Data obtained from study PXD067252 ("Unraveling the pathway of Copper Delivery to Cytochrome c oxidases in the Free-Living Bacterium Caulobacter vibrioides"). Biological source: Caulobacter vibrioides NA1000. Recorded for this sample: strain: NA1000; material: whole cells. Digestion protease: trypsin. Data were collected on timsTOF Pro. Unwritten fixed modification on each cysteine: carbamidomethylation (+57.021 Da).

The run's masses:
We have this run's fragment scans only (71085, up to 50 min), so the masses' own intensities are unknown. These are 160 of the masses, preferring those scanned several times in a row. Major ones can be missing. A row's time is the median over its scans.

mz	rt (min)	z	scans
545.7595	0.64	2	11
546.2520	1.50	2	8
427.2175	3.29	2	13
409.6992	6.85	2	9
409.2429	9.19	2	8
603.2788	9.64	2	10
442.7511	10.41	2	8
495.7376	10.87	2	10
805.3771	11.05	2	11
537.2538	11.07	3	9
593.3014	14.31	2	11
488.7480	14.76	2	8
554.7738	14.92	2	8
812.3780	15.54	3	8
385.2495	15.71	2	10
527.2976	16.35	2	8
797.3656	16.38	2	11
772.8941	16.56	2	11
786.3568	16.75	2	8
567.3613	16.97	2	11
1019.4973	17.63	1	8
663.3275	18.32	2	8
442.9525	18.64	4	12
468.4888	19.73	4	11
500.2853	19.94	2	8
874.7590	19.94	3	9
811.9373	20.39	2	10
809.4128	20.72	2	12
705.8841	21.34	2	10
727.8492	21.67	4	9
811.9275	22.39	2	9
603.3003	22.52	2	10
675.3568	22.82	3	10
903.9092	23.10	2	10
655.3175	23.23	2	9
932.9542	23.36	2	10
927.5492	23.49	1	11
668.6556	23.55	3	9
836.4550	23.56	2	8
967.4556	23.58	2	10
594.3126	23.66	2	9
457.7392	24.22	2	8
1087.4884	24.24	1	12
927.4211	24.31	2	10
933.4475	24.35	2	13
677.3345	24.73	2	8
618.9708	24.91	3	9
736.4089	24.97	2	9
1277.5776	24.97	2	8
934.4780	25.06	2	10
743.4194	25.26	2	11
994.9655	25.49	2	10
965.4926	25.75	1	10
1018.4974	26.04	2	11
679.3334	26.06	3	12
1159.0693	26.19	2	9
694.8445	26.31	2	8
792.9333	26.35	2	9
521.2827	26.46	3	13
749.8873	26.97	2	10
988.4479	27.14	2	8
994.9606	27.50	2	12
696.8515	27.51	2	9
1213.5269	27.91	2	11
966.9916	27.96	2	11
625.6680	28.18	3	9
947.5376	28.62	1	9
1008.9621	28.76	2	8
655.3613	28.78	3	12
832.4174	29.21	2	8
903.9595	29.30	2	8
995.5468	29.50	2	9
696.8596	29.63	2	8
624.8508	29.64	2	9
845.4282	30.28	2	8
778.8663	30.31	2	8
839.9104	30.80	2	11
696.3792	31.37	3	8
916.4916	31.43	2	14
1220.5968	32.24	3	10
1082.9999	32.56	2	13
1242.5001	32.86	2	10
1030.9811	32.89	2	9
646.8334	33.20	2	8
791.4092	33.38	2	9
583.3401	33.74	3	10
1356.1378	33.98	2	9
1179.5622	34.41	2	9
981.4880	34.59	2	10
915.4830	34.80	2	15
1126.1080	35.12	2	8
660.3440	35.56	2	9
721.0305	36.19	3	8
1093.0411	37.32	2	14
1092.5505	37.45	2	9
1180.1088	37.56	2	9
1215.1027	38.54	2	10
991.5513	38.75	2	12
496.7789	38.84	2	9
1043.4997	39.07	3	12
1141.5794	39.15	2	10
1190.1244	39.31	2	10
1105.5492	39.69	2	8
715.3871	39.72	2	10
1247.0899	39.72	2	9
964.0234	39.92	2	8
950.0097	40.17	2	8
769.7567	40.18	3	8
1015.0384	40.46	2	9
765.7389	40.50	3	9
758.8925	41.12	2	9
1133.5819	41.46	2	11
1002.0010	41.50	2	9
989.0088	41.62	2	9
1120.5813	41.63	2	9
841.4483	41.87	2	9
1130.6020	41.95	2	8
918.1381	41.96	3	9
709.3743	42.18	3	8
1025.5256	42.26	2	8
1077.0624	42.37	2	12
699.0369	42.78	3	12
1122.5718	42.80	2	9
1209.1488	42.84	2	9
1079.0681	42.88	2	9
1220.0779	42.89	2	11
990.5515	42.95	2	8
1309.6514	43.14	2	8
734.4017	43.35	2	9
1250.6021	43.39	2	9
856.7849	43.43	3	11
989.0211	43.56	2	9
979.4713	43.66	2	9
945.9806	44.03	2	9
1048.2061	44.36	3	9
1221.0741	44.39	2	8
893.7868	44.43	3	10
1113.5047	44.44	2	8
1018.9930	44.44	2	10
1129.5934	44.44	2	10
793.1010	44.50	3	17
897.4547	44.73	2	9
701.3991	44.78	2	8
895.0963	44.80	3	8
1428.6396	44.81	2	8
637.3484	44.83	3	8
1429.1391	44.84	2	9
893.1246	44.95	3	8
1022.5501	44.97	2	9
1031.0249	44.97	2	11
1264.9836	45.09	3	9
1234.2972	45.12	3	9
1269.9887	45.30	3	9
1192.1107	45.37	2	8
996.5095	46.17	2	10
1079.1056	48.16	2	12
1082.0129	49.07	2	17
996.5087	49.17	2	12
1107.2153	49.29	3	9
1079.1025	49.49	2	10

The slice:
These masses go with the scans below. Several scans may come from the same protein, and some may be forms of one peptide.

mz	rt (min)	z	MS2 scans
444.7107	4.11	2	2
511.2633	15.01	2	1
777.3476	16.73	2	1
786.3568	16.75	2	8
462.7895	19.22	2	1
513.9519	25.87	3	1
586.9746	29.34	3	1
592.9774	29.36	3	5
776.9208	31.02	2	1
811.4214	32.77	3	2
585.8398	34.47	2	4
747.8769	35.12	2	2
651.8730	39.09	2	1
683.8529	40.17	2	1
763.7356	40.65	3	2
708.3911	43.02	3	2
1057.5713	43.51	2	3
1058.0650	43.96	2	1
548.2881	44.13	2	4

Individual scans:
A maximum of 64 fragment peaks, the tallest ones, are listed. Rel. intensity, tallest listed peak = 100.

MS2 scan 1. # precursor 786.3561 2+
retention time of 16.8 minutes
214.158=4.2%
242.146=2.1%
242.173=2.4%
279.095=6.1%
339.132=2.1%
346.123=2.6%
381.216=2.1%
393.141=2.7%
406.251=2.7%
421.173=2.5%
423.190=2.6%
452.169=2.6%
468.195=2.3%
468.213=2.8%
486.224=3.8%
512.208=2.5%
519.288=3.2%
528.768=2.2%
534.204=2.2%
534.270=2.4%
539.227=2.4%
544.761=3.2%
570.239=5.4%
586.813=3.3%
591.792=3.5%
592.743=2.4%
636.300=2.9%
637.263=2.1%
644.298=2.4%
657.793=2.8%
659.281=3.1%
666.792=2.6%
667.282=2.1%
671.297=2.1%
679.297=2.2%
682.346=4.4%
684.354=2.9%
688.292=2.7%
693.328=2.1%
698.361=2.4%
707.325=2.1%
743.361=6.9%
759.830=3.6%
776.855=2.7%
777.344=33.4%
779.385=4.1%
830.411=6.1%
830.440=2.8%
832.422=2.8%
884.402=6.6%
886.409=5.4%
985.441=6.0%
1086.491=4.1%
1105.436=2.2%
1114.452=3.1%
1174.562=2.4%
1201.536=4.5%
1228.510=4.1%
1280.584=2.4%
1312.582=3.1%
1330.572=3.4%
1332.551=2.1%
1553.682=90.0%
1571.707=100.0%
Annotation: {"y5": 682.35, "y7 +SD": 884.40, "y8 +T": 985.44, "y9 +T": 1086.49, "y10 +D": 1201.54, "y11 +E": 1330.57, "b2 +QI": 242.15, "b4 +ED": 486.22, "y10-NH3(2+)": 592.74, "b4-H2O": 468.21, "b5-NH3": 570.24, "b6-NH3": 671.30, "a2": 214.16, "parent-H2O(2+)": 777.34, "parent": 1571.71}
Leading candidate: QIEDTTSDYDKEK (99%)
Protein: Chaperonin GroEL (groEL, B8H163)

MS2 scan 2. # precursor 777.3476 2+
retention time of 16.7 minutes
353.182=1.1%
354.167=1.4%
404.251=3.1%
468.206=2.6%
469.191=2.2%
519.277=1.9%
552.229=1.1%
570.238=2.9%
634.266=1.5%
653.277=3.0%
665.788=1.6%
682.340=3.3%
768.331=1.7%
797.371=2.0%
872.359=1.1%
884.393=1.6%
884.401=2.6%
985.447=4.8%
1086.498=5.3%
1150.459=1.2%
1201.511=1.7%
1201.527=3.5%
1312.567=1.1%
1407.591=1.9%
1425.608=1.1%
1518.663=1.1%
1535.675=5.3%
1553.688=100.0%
Relative to scan 1, this peptide measures about 18.02 Da lighter. Shared peaks include scan 1's y5, y7, y8, y9 and y10. Moved by the same mass: scan 1's b4 to 468.21, y11 to 1312.57.
Annotation: {"y3 +KEK": 404.25, "y4 +D": 519.28, "y5 +Y": 682.34, "y6 +D": 797.37, "y7 +S": 884.40, "y8 +T": 985.45, "y9 +T": 1086.50, "y10 +D": 1201.53, "y11 +E(-18.01)": 1312.57, "b3 +QIE(-18.01)": 353.18, "b4 +D": 468.21, "b8": 872.36, "b10 +YD": 1150.46, "b12 +KE": 1407.59, "b5-NH3": 552.23, "b6-NH3": 653.28, "parent": 1553.69}
Leading candidate: QIE(-18.01)DTTSDYDKEK (65%) or QIED(-18.01)TTSDYDKEK (10%)
These differ only in where the modification sits.
Protein: Chaperonin GroEL (groEL, B8H163), if the peptide is right

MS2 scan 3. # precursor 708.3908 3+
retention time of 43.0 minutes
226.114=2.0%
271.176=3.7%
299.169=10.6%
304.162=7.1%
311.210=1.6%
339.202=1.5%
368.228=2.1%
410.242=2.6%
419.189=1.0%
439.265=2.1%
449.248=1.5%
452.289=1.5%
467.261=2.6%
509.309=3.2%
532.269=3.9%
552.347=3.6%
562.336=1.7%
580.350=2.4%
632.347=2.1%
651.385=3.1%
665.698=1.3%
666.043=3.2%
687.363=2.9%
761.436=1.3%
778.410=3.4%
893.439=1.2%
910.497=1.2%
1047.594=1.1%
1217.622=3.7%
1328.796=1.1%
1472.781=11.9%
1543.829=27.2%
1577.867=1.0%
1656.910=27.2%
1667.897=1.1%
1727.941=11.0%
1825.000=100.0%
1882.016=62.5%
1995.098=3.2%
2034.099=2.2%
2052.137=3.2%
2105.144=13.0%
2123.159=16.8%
Annotation: {"y2 +ER": 304.16, "y3 +D": 419.19, "y4 +L": 532.27, "y6 +FV": 778.41, "y7 +D": 893.44, "y11": 1217.62, "y12(2+) +R": 687.36, "y13 +V": 1472.78, "y14 +A": 1543.83, "y15 +L": 1656.91, "y16 +A": 1727.94, "y17 +P": 1825.00, "y18 +G": 1882.02, "y19 +L": 1995.10, "y20 +G": 2052.14, "b4": 299.17, "b6 +PA": 467.26, "b7 +L": 580.35, "b8 +A": 651.39, "b19(2+)": 910.50, "y20-H2O": 2034.10, "b6-H2O": 449.25, "b7-H2O": 562.34, "a4": 271.18, "a6": 439.27, "a7": 552.35, "parent": 2123.16, "LGPA internal": 339.20, "PALAV internal": 452.29}
Leading candidate: AGLGPALAVRPGGLDFVLDER (99%)
Protein: ABC transporter, ATP-binding protein cydD (cydD, A0A0H3C5L2)

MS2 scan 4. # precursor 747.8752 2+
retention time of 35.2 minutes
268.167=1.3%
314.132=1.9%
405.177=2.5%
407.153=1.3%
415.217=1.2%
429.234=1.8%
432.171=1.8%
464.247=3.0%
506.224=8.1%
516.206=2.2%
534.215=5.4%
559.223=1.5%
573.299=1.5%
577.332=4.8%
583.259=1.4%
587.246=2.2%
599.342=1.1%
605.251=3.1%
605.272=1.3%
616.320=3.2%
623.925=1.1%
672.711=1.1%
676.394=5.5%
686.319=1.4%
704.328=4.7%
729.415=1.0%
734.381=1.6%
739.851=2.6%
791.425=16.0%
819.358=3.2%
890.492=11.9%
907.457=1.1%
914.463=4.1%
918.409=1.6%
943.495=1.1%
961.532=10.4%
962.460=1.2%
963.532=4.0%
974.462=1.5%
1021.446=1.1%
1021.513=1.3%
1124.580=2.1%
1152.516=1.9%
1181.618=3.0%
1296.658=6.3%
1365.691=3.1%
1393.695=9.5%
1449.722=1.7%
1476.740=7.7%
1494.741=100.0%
Annotation: {"y4": 464.25, "y5 +L": 577.33, "y6 +V": 676.39, "y7 +D": 791.43, "y8 +V": 890.49, "y9 +A": 961.53, "y10 +Y": 1124.58, "y11 +G": 1181.62, "y12 +D": 1296.66, "y13 +P": 1393.70, "b3 +TPD": 314.13, "b5 +GY": 534.22, "b6 +A": 605.25, "b7 +V": 704.33, "b8 +D": 819.36, "b9 +V": 918.41, "b5-H2O": 516.21, "b6-H2O": 587.25, "b7-H2O": 686.32, "a5": 506.22, "parent": 1494.74, "DGYA internal": 407.15, "DVLT internal": 429.23}
Leading candidate: TPDGYAVDVLTTSR (99%)
Protein: Nucleotidyltransferase-like domain-containing protein (CCNA_00992, A0A0H3C579)

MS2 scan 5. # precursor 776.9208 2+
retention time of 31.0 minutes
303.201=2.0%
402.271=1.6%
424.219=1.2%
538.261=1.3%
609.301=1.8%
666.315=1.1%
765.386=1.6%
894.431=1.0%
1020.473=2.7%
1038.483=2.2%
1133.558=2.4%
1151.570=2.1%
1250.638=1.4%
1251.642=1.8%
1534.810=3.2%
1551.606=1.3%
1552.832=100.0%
Annotation: {"y3 +VGK": 303.20, "y4 +V": 402.27, "b4": 424.22, "b5 +N": 538.26, "b6 +A": 609.30, "b7 +G": 666.32, "b8 +V": 765.39, "b9 +E": 894.43, "b11 +GS": 1038.48, "b12 +I": 1151.57, "b13 +V": 1250.64, "b11-H2O": 1020.47, "b12-H2O": 1133.56, "parent": 1552.83, "b13+i": 1251.64}
Leading candidate: QIAE(-18.01)NAGVEGSIVVGK (45%) or QIAENAGVEGS(-18.01)IVVGK (20%) or QIAENAGVE(-18.01)GSIVVGK (15%)
These differ only in where the modification sits.
Protein: Chaperonin GroEL (groEL, B8H163)

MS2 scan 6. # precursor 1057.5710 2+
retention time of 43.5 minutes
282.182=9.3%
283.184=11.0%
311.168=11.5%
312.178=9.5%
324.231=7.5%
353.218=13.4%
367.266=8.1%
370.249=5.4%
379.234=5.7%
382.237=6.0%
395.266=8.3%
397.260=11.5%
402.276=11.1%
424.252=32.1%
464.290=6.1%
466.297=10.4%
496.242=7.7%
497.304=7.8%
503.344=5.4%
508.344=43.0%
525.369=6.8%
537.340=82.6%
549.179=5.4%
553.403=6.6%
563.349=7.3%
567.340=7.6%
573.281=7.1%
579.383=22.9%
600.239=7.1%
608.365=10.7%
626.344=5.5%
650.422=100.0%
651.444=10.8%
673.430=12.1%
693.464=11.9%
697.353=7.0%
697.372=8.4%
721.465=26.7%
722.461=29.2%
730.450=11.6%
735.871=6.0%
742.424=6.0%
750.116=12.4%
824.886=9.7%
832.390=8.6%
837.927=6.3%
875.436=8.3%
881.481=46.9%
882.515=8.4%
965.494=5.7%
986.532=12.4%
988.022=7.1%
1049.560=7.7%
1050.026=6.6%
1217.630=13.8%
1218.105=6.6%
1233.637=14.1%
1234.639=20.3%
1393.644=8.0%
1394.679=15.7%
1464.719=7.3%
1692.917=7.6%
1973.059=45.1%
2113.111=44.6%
Annotation: {"y4": 402.28, "y7 +GLT": 673.43, "y8 +G": 730.45, "y12": 1233.64, "y13(2+) +C": 697.35, "y14 +A": 1464.72, "y19(2+)": 986.53, "b4": 311.17, "b5 +L": 424.25, "b6 +L": 537.34, "b7 +I": 650.42, "b8 +A": 721.47, "b9 +C": 881.48, "a8": 693.46, "PAL internal": 282.18, "APAL internal": 353.22, "PALL internal": 395.27, "PALLIA internal": 579.38, "y12+i": 1234.64}
Leading candidate: AAPALLIACPEYNGGLTAALK (99%)
Protein: NADPH-dependent FMN reductase family protein (CCNA_01605, A0A0H3C714)

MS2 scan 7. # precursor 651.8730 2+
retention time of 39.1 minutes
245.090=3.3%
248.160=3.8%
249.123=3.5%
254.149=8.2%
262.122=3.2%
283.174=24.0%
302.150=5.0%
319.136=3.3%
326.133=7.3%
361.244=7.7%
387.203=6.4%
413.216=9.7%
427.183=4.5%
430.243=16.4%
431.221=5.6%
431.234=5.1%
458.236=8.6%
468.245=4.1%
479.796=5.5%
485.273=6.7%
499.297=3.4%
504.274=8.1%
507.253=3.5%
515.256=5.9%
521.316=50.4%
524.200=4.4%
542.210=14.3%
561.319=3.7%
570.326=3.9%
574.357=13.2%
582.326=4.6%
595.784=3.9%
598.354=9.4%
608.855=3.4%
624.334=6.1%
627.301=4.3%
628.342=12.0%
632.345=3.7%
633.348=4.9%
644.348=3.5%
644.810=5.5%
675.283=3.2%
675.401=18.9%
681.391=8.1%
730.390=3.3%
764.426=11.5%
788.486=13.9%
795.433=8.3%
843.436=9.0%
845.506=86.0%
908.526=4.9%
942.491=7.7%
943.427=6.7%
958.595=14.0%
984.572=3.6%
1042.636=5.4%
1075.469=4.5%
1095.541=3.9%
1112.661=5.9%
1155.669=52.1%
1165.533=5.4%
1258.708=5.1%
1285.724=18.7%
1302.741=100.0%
Annotation: {"y2 +TK": 248.16, "y3 +I": 361.24, "y5 +NV": 574.36, "y6 +T": 675.40, "y7 +L": 788.49, "y8 +G": 845.51, "y9 +L": 958.60, "y9(2+)": 479.80, "y10(2+) +T(-18.01)": 521.32, "y11 +N": 1155.67, "b2 +FN": 262.12, "b4 +T(-18.01)L": 458.24, "b5 +G": 515.26, "b6 +L": 628.34, "b8 +TN": 843.44, "b9 +V": 942.49, "b2-NH3": 245.09, "a4": 430.24, "parent": 1302.74, "T(-18.01)LG internal": 254.15}
Leading candidate: FNT(-18.01)LGLTNVITK (90%)
Protein: Protein-L-isoaspartate O-methyltransferase (pcm, B8GX51)

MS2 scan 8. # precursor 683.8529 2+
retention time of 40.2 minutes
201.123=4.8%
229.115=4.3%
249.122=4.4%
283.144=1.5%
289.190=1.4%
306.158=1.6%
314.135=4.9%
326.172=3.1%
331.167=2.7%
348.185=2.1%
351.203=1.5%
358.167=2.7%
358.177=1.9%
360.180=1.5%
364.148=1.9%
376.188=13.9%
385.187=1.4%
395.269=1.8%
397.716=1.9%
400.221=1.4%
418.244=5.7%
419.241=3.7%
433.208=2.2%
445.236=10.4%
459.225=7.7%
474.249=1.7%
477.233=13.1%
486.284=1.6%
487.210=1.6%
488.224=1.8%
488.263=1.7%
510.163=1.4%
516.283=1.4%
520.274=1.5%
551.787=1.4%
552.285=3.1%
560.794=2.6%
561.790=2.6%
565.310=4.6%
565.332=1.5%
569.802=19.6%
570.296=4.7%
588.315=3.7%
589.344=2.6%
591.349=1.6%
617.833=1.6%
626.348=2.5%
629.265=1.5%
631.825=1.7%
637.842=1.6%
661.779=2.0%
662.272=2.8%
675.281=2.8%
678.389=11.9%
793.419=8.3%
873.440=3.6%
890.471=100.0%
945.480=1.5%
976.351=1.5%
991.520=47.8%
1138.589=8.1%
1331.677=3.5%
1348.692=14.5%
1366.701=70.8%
Annotation: {"y3 +KDR": 418.24, "y4 +F": 565.31, "y5 +L": 678.39, "y6 +D": 793.42, "y7 +P": 890.47, "y8 +T": 991.52, "y9 +F": 1138.59, "y9(2+)": 569.80, "y10(2+) +L": 626.35, "b2 +DL": 229.12, "b3 +F": 376.19, "b4 +T": 477.23, "y7-NH3": 873.44, "y9-H2O(2+)": 560.79, "y10-NH3(2+)": 617.83, "b3-H2O": 358.18, "b4-H2O": 459.23, "a2": 201.12, "a3": 348.19, "parent": 1366.70, "FT internal": 249.12, "TPD internal": 314.14, "PDL internal": 326.17}
Leading candidate: DLFTPDLFKDR (99%)
Protein: Protein-L-isoaspartate O-methyltransferase (pcm, B8GX51)

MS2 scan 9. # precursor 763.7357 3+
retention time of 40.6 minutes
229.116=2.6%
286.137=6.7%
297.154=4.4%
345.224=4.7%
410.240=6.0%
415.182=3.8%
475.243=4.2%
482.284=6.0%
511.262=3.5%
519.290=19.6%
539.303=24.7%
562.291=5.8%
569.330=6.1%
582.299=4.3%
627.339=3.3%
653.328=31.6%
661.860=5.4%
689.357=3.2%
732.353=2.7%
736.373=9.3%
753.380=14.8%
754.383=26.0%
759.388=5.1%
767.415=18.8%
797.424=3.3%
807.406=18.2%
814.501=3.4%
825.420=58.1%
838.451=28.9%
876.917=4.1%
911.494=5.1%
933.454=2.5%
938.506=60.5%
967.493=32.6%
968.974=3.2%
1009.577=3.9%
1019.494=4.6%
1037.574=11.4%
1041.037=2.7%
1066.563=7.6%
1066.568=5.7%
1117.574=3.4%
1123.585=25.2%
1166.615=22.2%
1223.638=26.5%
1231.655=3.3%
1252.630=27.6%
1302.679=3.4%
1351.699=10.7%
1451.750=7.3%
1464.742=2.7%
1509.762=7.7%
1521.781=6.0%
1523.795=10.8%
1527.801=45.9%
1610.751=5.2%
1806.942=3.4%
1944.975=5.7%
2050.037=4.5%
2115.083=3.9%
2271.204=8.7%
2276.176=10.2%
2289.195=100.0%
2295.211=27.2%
Annotation: {"y3 +VAR": 345.22, "y4 +H": 482.28, "y5 +G": 539.30, "y7 +LD": 767.42, "y8 +A": 838.45, "y9 +E": 967.49, "y10 +V": 1066.56, "y11 +G": 1123.59, "y11(2+)": 562.29, "y12 +E": 1252.63, "y13 +V": 1351.70, "b5": 511.26, "b6 +A": 582.30, "b8 +AT": 754.38, "b9 +A": 825.42, "b10 +L": 938.51, "b11 +V": 1037.57, "b11(2+)": 519.29, "b12 +E": 1166.62, "b13 +G": 1223.64, "b14(2+) +V": 661.86, "b15 +E": 1451.75, "b20": 1944.98, "b22 +VA": 2115.08, "y9-H2O(2+)": 475.24, "b8-H2O": 736.37, "b9-H2O": 807.41, "b16-NH3(2+)": 753.38, "a9": 797.42, "a11": 1009.58, "parent": 2289.20, "VE internal": 229.12, "VEG internal": 286.14, "EGVE internal": 415.18}
Leading candidate: RPAGEAATALVEGVEALDGHVAR (99%)
Protein: ABC transporter, ATP-binding protein cydD (cydD, A0A0H3C5L2)

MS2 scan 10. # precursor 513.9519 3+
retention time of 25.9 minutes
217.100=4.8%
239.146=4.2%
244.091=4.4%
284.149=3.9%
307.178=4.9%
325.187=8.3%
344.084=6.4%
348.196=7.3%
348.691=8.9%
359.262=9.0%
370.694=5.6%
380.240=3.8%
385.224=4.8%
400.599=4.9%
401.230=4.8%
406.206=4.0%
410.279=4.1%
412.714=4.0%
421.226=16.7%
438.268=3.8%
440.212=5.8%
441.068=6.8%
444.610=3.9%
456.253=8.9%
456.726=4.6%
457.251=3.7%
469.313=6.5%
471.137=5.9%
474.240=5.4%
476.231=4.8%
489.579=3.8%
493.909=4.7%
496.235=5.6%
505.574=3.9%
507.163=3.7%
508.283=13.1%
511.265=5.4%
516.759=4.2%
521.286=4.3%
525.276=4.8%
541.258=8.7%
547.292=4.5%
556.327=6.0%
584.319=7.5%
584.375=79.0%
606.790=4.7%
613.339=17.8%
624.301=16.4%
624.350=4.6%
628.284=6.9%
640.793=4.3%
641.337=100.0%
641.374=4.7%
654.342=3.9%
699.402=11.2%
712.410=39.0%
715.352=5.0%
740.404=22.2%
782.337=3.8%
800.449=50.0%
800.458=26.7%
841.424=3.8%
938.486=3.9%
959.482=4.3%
Annotation: {"y3 +VLK": 359.26, "y5 +PQ": 584.38, "y6 +D": 699.40, "y7 +T": 800.45, "b4": 456.25, "b5 +Q": 584.32, "b6 +G": 641.34, "b7 +V": 740.40, "b8(2+) +T": 421.23, "y4-H2O": 469.31, "b5-NH3(2+)": 284.15, "b6-NH3": 624.30, "b8-NH3(2+)": 412.71, "b9-H2O": 938.49, "a6": 613.34, "a7": 712.41, "parent-NH3(3+)": 508.28, "DQ internal": 244.09, "PQV internal": 325.19, "PQVL internal": 438.27, "DPQV internal": 440.21}
Leading candidate: ALRDQGVTDPQVLK (99%)
Protein: Protein-L-isoaspartate O-methyltransferase (pcm, B8GX51)

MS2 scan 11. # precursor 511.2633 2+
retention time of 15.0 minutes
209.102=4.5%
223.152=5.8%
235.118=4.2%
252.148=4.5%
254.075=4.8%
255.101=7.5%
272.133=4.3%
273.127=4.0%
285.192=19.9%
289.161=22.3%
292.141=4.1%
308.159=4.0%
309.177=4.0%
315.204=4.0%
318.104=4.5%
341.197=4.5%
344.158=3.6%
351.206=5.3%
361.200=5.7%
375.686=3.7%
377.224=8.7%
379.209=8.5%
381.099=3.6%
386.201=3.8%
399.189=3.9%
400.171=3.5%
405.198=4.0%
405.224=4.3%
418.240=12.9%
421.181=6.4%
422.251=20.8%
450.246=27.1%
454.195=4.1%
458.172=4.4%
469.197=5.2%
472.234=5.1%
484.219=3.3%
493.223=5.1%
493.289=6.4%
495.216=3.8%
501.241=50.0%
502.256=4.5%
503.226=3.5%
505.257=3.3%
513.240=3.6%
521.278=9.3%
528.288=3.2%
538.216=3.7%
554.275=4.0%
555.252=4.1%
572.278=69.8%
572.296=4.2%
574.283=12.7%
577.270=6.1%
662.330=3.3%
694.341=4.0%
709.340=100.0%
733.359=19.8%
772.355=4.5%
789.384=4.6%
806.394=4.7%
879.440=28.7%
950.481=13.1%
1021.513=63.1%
Annotation: {"y2 +NR": 289.16, "y4 +PD": 501.24, "y5 +A": 572.28, "y6 +H": 709.34, "y8 +GL": 879.44, "y9 +A": 950.48, "b5": 450.25, "b6 +A": 521.28, "b8 +PD": 733.36, "y2-NH3": 272.13, "y4-NH3": 484.22, "y5-NH3": 555.25, "a5": 422.25, "a6": 493.29, "parent-H2O(2+)": 502.26, "parent": 1021.51, "HA internal": 209.10, "AGLH internal": 379.21, "HAPD internal": 421.18}
Leading candidate: AAGLHAPDNR (99%)
Protein: Nucleotidyltransferase-like domain-containing protein (CCNA_00992, A0A0H3C579)

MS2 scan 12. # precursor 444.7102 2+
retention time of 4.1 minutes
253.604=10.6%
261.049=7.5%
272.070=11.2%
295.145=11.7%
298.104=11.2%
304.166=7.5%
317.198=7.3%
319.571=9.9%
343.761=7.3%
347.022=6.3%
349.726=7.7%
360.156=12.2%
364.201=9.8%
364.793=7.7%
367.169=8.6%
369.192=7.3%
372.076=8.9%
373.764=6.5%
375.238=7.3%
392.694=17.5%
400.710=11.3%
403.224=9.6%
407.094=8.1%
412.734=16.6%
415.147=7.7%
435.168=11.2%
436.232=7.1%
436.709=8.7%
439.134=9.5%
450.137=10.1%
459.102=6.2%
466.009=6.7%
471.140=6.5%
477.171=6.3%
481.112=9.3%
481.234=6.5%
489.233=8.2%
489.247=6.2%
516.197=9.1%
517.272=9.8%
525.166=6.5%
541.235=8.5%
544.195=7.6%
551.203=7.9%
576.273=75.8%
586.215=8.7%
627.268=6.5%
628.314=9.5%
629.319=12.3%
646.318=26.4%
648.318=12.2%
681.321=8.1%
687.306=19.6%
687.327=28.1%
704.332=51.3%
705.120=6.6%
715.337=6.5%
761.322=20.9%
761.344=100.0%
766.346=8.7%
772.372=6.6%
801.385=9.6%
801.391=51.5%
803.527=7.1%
Annotation: {"y4": 489.25, "y5 +S": 576.27, "y6 +Q": 704.33, "y7 +P": 801.39, "y6-NH3": 687.31}
Leading candidate: SPQSQGER (99%)
Protein: Nucleotidyltransferase-like domain-containing protein (CCNA_00992, A0A0H3C579)

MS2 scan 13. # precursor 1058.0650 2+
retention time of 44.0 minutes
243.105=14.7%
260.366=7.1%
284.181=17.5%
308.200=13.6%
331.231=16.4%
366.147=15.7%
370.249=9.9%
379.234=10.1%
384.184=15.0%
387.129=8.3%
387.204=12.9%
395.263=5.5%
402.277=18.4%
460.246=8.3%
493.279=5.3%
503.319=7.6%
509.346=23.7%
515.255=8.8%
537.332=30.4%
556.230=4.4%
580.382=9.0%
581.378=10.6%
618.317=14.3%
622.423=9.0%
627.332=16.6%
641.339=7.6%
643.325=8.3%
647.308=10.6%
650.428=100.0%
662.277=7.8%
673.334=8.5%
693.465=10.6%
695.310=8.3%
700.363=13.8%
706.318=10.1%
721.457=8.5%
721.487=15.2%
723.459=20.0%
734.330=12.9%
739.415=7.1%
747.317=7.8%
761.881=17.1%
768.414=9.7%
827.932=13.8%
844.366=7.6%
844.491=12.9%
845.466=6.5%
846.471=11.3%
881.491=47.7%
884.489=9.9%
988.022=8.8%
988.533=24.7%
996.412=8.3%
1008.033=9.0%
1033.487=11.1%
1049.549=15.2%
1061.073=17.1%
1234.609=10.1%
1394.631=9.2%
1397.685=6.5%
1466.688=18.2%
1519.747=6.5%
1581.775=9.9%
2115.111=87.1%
Against scan 6, this peptide measures about 0.99 Da heavier. The peaks in common include scan 6's b6, b7, b8, b9 and y4. Shifted by that mass: scan 6's y12 to 1234.61.
Annotation: {"y3 +ALK": 331.23, "y4 +A": 402.28, "y5 +T": 503.32, "y9": 845.47, "y12 +PEY": 1234.61, "b6": 537.33, "b7 +I": 650.43, "b8 +A": 721.46, "b9 +C": 881.49, "a6": 509.35, "a7": 622.42, "a8": 693.47, "parent-NH3(2+)": 1049.55, "parent": 2115.11, "CPE internal": 387.13, "PALL internal": 395.26}
Leading candidate: AAPALLIACPEYN(+0.98)GGLTAALK (55%)
Protein: NADPH-dependent FMN reductase family protein (CCNA_01605, A0A0H3C714), if the peptide is right

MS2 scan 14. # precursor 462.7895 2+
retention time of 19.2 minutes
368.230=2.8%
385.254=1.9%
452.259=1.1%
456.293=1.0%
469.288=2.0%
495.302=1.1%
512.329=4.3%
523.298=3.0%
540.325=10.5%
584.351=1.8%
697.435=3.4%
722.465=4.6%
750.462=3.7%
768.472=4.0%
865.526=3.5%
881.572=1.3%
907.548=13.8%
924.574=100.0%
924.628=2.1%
Annotation: {"y3 +PIR": 385.25, "y4 +A": 456.29, "y5 +Q": 584.35, "y6 +L": 697.44, "y7 +A": 768.47, "b4": 469.29, "b5 +A": 540.33, "b7 +PI": 750.46, "y3-NH3": 368.23, "b4-NH3": 452.26, "b5-NH3": 523.30, "a5": 512.33, "a7": 722.47, "parent": 924.57}
Leading candidate: RALQAPIR (99%)
Protein: Chaperonin GroEL (groEL, B8H163)

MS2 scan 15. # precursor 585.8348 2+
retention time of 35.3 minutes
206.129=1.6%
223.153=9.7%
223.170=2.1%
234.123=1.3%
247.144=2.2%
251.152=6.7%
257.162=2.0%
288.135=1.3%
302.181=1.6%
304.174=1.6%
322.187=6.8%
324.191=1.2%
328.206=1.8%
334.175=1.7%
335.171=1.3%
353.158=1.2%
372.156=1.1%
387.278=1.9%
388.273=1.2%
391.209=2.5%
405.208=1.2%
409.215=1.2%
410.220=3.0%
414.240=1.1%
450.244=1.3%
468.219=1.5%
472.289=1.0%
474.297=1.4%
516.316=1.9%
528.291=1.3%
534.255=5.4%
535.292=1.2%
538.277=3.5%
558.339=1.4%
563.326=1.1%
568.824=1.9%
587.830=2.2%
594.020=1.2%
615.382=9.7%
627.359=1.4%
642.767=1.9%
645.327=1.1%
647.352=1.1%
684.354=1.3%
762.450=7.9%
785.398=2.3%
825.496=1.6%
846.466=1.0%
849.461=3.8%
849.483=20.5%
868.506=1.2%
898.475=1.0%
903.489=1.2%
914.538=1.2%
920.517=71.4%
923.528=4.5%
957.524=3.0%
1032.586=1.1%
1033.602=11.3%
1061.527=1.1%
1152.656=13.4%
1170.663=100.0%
Annotation: {"y4": 516.32, "y5 +V": 615.38, "y6 +F": 762.45, "y7 +S": 849.48, "y8 +A": 920.52, "y9 +L": 1033.60, "b2 +HL": 251.15, "b3 +A": 322.19, "b4 +S": 409.22, "y2-NH3": 257.16, "y8-NH3": 903.49, "b3-H2O": 304.17, "b4-H2O": 391.21, "b5-H2O": 538.28, "a2": 223.15, "parent": 1170.66, "FV internal": 247.14, "SFV internal": 334.18}
Leading candidate: HLASFVEIVR (99%)
Protein: NADPH-dependent FMN reductase family protein (CCNA_01605, A0A0H3C714)

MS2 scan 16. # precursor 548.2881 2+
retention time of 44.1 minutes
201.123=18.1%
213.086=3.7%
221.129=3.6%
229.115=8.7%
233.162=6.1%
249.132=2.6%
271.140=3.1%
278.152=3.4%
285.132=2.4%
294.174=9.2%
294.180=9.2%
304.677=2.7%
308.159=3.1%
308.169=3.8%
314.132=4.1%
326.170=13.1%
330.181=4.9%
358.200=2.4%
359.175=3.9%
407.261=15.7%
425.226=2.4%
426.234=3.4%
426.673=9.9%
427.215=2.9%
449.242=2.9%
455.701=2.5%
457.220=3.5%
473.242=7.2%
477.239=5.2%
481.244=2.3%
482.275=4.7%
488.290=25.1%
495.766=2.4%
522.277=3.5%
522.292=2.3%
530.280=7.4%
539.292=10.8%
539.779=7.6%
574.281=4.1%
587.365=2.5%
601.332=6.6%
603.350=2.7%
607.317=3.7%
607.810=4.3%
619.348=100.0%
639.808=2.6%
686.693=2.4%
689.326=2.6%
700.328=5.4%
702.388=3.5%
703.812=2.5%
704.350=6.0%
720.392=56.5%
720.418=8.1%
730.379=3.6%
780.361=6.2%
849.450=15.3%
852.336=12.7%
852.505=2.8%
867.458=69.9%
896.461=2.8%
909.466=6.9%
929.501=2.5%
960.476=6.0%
Compared with scan 8, the neutral mass is about 271.13 Da lighter. Shared peaks include that scan's b2 and b4. Moved by the same mass: that scan's y4 to 294.18 (y2 here), y5 to 407.26 (y3 here), y6 to 522.29 (y4 here), y7 to 619.35 (y5 here), y8 to 720.39 (y6 here).
Annotation: {"y2 +FK": 294.18, "y3 +L": 407.26, "y4 +D": 522.29, "y5 +P": 619.35, "y6 +T": 720.39, "y7 +F": 867.46, "b2 +DL": 229.12, "b4 +FT": 477.24, "b5 +P": 574.28, "b6 +D": 689.33, "y5-H2O": 601.33, "y6-H2O": 702.39, "y7-H2O": 849.45, "y7-H2O(2+)": 425.23, "a2": 201.12, "a4": 449.24, "parent-H2O(2+)": 539.29, "parent-NH3(2+)": 539.78, "PD internal": 213.09, "TPD internal": 314.13, "PDL internal": 326.17, "TPDL internal": 427.22, "PDLF internal": 473.24}
Leading candidate: DLFTPDLFK (99%)
Protein: Protein-L-isoaspartate O-methyltransferase (pcm, B8GX51)

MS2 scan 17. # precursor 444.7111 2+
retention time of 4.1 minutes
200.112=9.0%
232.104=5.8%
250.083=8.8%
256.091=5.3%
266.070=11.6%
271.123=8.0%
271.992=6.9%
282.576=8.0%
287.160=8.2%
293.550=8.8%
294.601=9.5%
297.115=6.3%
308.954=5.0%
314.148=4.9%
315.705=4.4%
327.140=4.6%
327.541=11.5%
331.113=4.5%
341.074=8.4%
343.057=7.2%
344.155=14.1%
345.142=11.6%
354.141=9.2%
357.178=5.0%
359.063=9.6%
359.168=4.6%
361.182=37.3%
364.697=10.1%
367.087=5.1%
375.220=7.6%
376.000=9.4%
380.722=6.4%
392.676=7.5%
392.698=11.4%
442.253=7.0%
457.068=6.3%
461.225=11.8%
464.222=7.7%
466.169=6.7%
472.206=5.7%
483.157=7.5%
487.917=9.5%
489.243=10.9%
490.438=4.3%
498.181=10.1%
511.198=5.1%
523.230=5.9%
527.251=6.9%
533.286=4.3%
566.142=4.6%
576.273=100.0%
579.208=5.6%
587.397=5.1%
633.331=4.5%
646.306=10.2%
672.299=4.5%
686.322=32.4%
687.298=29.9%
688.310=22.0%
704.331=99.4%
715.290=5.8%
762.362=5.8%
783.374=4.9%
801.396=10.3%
Same precursor as scan 12 and at about the same time. Recurring here: that scan's y4, y5 and y6.
Annotation: {"y3 +GER": 361.18, "y4 +Q": 489.24, "y5 +S": 576.27, "y6 +Q": 704.33, "y3-NH3": 344.16, "y6-H2O": 686.32, "y6-NH3": 687.30, "y7-H2O": 783.37}
Leading candidate: SPQSQGER (99%)
Protein: Nucleotidyltransferase-like domain-containing protein (CCNA_00992, A0A0H3C579)

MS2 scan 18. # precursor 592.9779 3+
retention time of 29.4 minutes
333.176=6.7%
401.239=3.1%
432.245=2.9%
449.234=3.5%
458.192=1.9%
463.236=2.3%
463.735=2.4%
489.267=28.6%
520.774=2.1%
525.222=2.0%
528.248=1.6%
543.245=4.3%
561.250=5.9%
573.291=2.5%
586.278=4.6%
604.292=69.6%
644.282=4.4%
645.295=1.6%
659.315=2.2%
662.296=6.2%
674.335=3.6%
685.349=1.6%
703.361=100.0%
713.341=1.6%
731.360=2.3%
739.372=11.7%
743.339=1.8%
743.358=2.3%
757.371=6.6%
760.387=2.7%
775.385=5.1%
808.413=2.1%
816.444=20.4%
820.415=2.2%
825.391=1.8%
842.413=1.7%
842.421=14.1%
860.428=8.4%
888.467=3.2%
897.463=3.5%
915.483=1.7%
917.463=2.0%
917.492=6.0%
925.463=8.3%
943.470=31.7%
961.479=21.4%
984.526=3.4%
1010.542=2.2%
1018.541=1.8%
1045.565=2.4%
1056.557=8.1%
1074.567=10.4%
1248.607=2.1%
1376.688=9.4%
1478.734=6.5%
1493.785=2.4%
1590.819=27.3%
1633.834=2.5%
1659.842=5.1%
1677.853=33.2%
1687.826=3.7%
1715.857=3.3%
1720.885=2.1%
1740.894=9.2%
Annotation: {"y3 +GEK": 333.18, "y4 +V": 432.25, "y5 +G": 489.27, "y6 +D": 604.29, "y7 +V": 703.36, "y8 +I": 816.44, "y9 +T": 917.49, "y10 +T": 1018.54, "y13 +KDD": 1376.69, "y14(2+) +T": 739.37, "y15 +I": 1590.82, "y16 +S": 1677.85, "b4": 401.24, "b8": 860.43, "b9 +T": 961.48, "b10 +I": 1074.57, "y6-H2O": 586.28, "y7-H2O": 685.35, "y16-H2O": 1659.84, "b8-H2O": 842.42, "b9-H2O": 943.47, "b10-H2O": 1056.56}
Leading candidate: VSITKDDTTIVDGVGEK (99%)
Protein: Chaperonin GroEL (groEL, B8H163)

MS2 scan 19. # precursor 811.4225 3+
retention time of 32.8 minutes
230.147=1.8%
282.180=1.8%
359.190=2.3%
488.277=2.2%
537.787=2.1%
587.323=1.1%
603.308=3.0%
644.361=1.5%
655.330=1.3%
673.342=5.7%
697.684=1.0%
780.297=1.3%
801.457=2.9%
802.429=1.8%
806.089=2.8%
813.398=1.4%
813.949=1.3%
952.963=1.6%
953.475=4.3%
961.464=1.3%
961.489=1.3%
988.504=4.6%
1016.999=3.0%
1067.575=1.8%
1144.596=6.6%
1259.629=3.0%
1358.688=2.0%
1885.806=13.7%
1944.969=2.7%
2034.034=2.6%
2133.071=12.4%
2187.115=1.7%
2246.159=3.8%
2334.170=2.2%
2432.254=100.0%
Relative to scan 18, this peptide measures about 655.33 Da heavier. Recurring here: that scan's b9. Shifted by that mass: that scan's y3 to 988.50 (y9 here), y5 to 1144.60 (y11 here), y6 to 1259.63 (y12 here), y7 to 1358.69 (y13 here), y15 to 2246.16 (y21 here).
Annotation: {"y4": 488.28, "y5 +D": 603.31, "y7 +KA": 802.43, "y9 +GE": 988.50, "y11 +GV": 1144.60, "y12 +D": 1259.63, "y13 +V": 1358.69, "y20": 2133.07, "y21 +I": 2246.16, "b6": 644.36, "b9 +DTT": 961.49, "b10(2+) +I": 537.79, "b11(2+) +V": 587.32, "b13(2+) +DG": 673.34, "b19": 1944.97, "b21 +IE": 2187.12, "b3-H2O": 282.18, "parent": 2432.25}
Leading candidate: VSITKDDTTIVDGVGEKADIEAR (99%)
Protein: Chaperonin GroEL (groEL, B8H163)

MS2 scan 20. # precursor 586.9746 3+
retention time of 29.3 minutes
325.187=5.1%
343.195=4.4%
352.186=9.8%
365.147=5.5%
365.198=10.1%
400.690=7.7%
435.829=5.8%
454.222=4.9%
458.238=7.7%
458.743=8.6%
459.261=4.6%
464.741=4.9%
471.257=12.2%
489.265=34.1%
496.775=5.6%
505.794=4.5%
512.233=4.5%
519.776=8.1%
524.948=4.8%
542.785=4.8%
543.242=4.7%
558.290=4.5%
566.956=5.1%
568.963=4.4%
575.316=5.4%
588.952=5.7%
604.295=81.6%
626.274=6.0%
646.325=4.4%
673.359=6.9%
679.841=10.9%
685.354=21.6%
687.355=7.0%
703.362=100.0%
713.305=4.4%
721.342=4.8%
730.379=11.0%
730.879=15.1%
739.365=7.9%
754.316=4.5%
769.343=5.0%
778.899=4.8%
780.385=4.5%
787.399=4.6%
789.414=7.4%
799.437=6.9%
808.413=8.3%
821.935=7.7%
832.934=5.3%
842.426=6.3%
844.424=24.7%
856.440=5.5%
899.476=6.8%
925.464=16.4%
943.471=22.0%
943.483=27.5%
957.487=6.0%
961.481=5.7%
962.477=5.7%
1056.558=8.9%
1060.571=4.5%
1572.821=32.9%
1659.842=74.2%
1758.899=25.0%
Annotation: {"y5": 489.27, "y6 +D": 604.30, "y7 +V": 703.36, "y7(2+)": 352.19, "y9 +T(-18.01)I": 899.48, "y11(2+) +DT": 558.29, "y13(2+) +KD": 679.84, "y14(2+) +T": 730.38, "y15 +I": 1572.82, "y16 +S": 1659.84, "b9": 943.47, "b10 +I": 1056.56, "y5-H2O": 471.26, "y7-H2O": 685.35, "b8-H2O": 842.43, "b9-H2O": 925.46, "b10-H2O(2+)": 519.78, "y14(2+)+i": 730.88}
Leading candidate: VSITKDDTT(-18.01)IVDGVGEK (45%) or VSITKDDT(-18.01)TIVDGVGEK (20%) or VSITKDD(-18.01)TTIVDGVGEK (10%) or VSITKD(-18.01)DTTIVDGVGEK (10%)
These differ only in where the modification sits.
Protein: Chaperonin GroEL (groEL, B8H163)

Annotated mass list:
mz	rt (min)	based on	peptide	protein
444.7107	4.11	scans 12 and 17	SPQSQGER	Nucleotidyltransferase-like domain-containing protein (A0A0H3C579)
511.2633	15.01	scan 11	AAGLHAPDNR	Nucleotidyltransferase-like domain-containing protein (A0A0H3C579)
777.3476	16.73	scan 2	QIE(-18.01)DTTSDYDKEK (uncertain)	groEL, if the peptide is right
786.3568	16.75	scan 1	QIEDTTSDYDKEK	groEL
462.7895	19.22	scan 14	RALQAPIR	groEL
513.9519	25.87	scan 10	ALRDQGVTDPQVLK	pcm
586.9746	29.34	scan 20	VSITKDDTT(-18.01)IVDGVGEK (site uncertain)	groEL
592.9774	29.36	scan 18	VSITKDDTTIVDGVGEK	groEL
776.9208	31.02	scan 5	QIAE(-18.01)NAGVEGSIVVGK (site uncertain)	groEL
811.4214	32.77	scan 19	VSITKDDTTIVDGVGEKADIEAR	groEL
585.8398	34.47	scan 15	HLASFVEIVR	NADPH-dependent FMN reductase family protein (A0A0H3C714)
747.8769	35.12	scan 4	TPDGYAVDVLTTSR	Nucleotidyltransferase-like domain-containing protein (A0A0H3C579)
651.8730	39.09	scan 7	FNT(-18.01)LGLTNVITK	pcm
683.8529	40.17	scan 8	DLFTPDLFKDR	pcm
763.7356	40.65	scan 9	RPAGEAATALVEGVEALDGHVAR	cydD
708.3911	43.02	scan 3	AGLGPALAVRPGGLDFVLDER	cydD
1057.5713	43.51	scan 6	AAPALLIACPEYNGGLTAALK	NADPH-dependent FMN reductase family protein (A0A0H3C714)
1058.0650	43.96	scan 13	AAPALLIACPEYN(+0.98)GGLTAALK (uncertain)	NADPH-dependent FMN reductase family protein (A0A0H3C714), if the peptide is right
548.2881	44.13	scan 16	DLFTPDLFK	pcm

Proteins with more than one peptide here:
- Scans 1, 5, 14, 18, 19 and 20: 5 peptides of Chaperonin GroEL (groEL, B8H163). These scans cover residues 323-345, 352-364 and 445-468 of its 547 residues. Scan 2 may belong here too.
- Scans 3 and 9: 2 peptides of ABC transporter, ATP-binding protein cydD (cydD, A0A0H3C5L2). These scans cover residues 116-138 and 452-472 of its 546 residues.
- Scans 4, 11, 12 and 17: 3 peptides of Nucleotidyltransferase-like domain-containing protein (CCNA_00992, A0A0H3C579). These scans cover residues 50-57, 95-104 and 198-211 of its 337 residues.
- Scans 6 and 15: 2 peptides of NADPH-dependent FMN reductase family protein (CCNA_01605, A0A0H3C714). These scans cover residues 66-86 and 167-176 of its 179 residues. Scan 13 may belong here too.
- Scans 7, 8, 10 and 16: 4 peptides of Protein-L-isoaspartate O-methyltransferase (pcm, B8GX51). These scans cover residues 22-35, 43-53 and 127-138 of its 222 residues.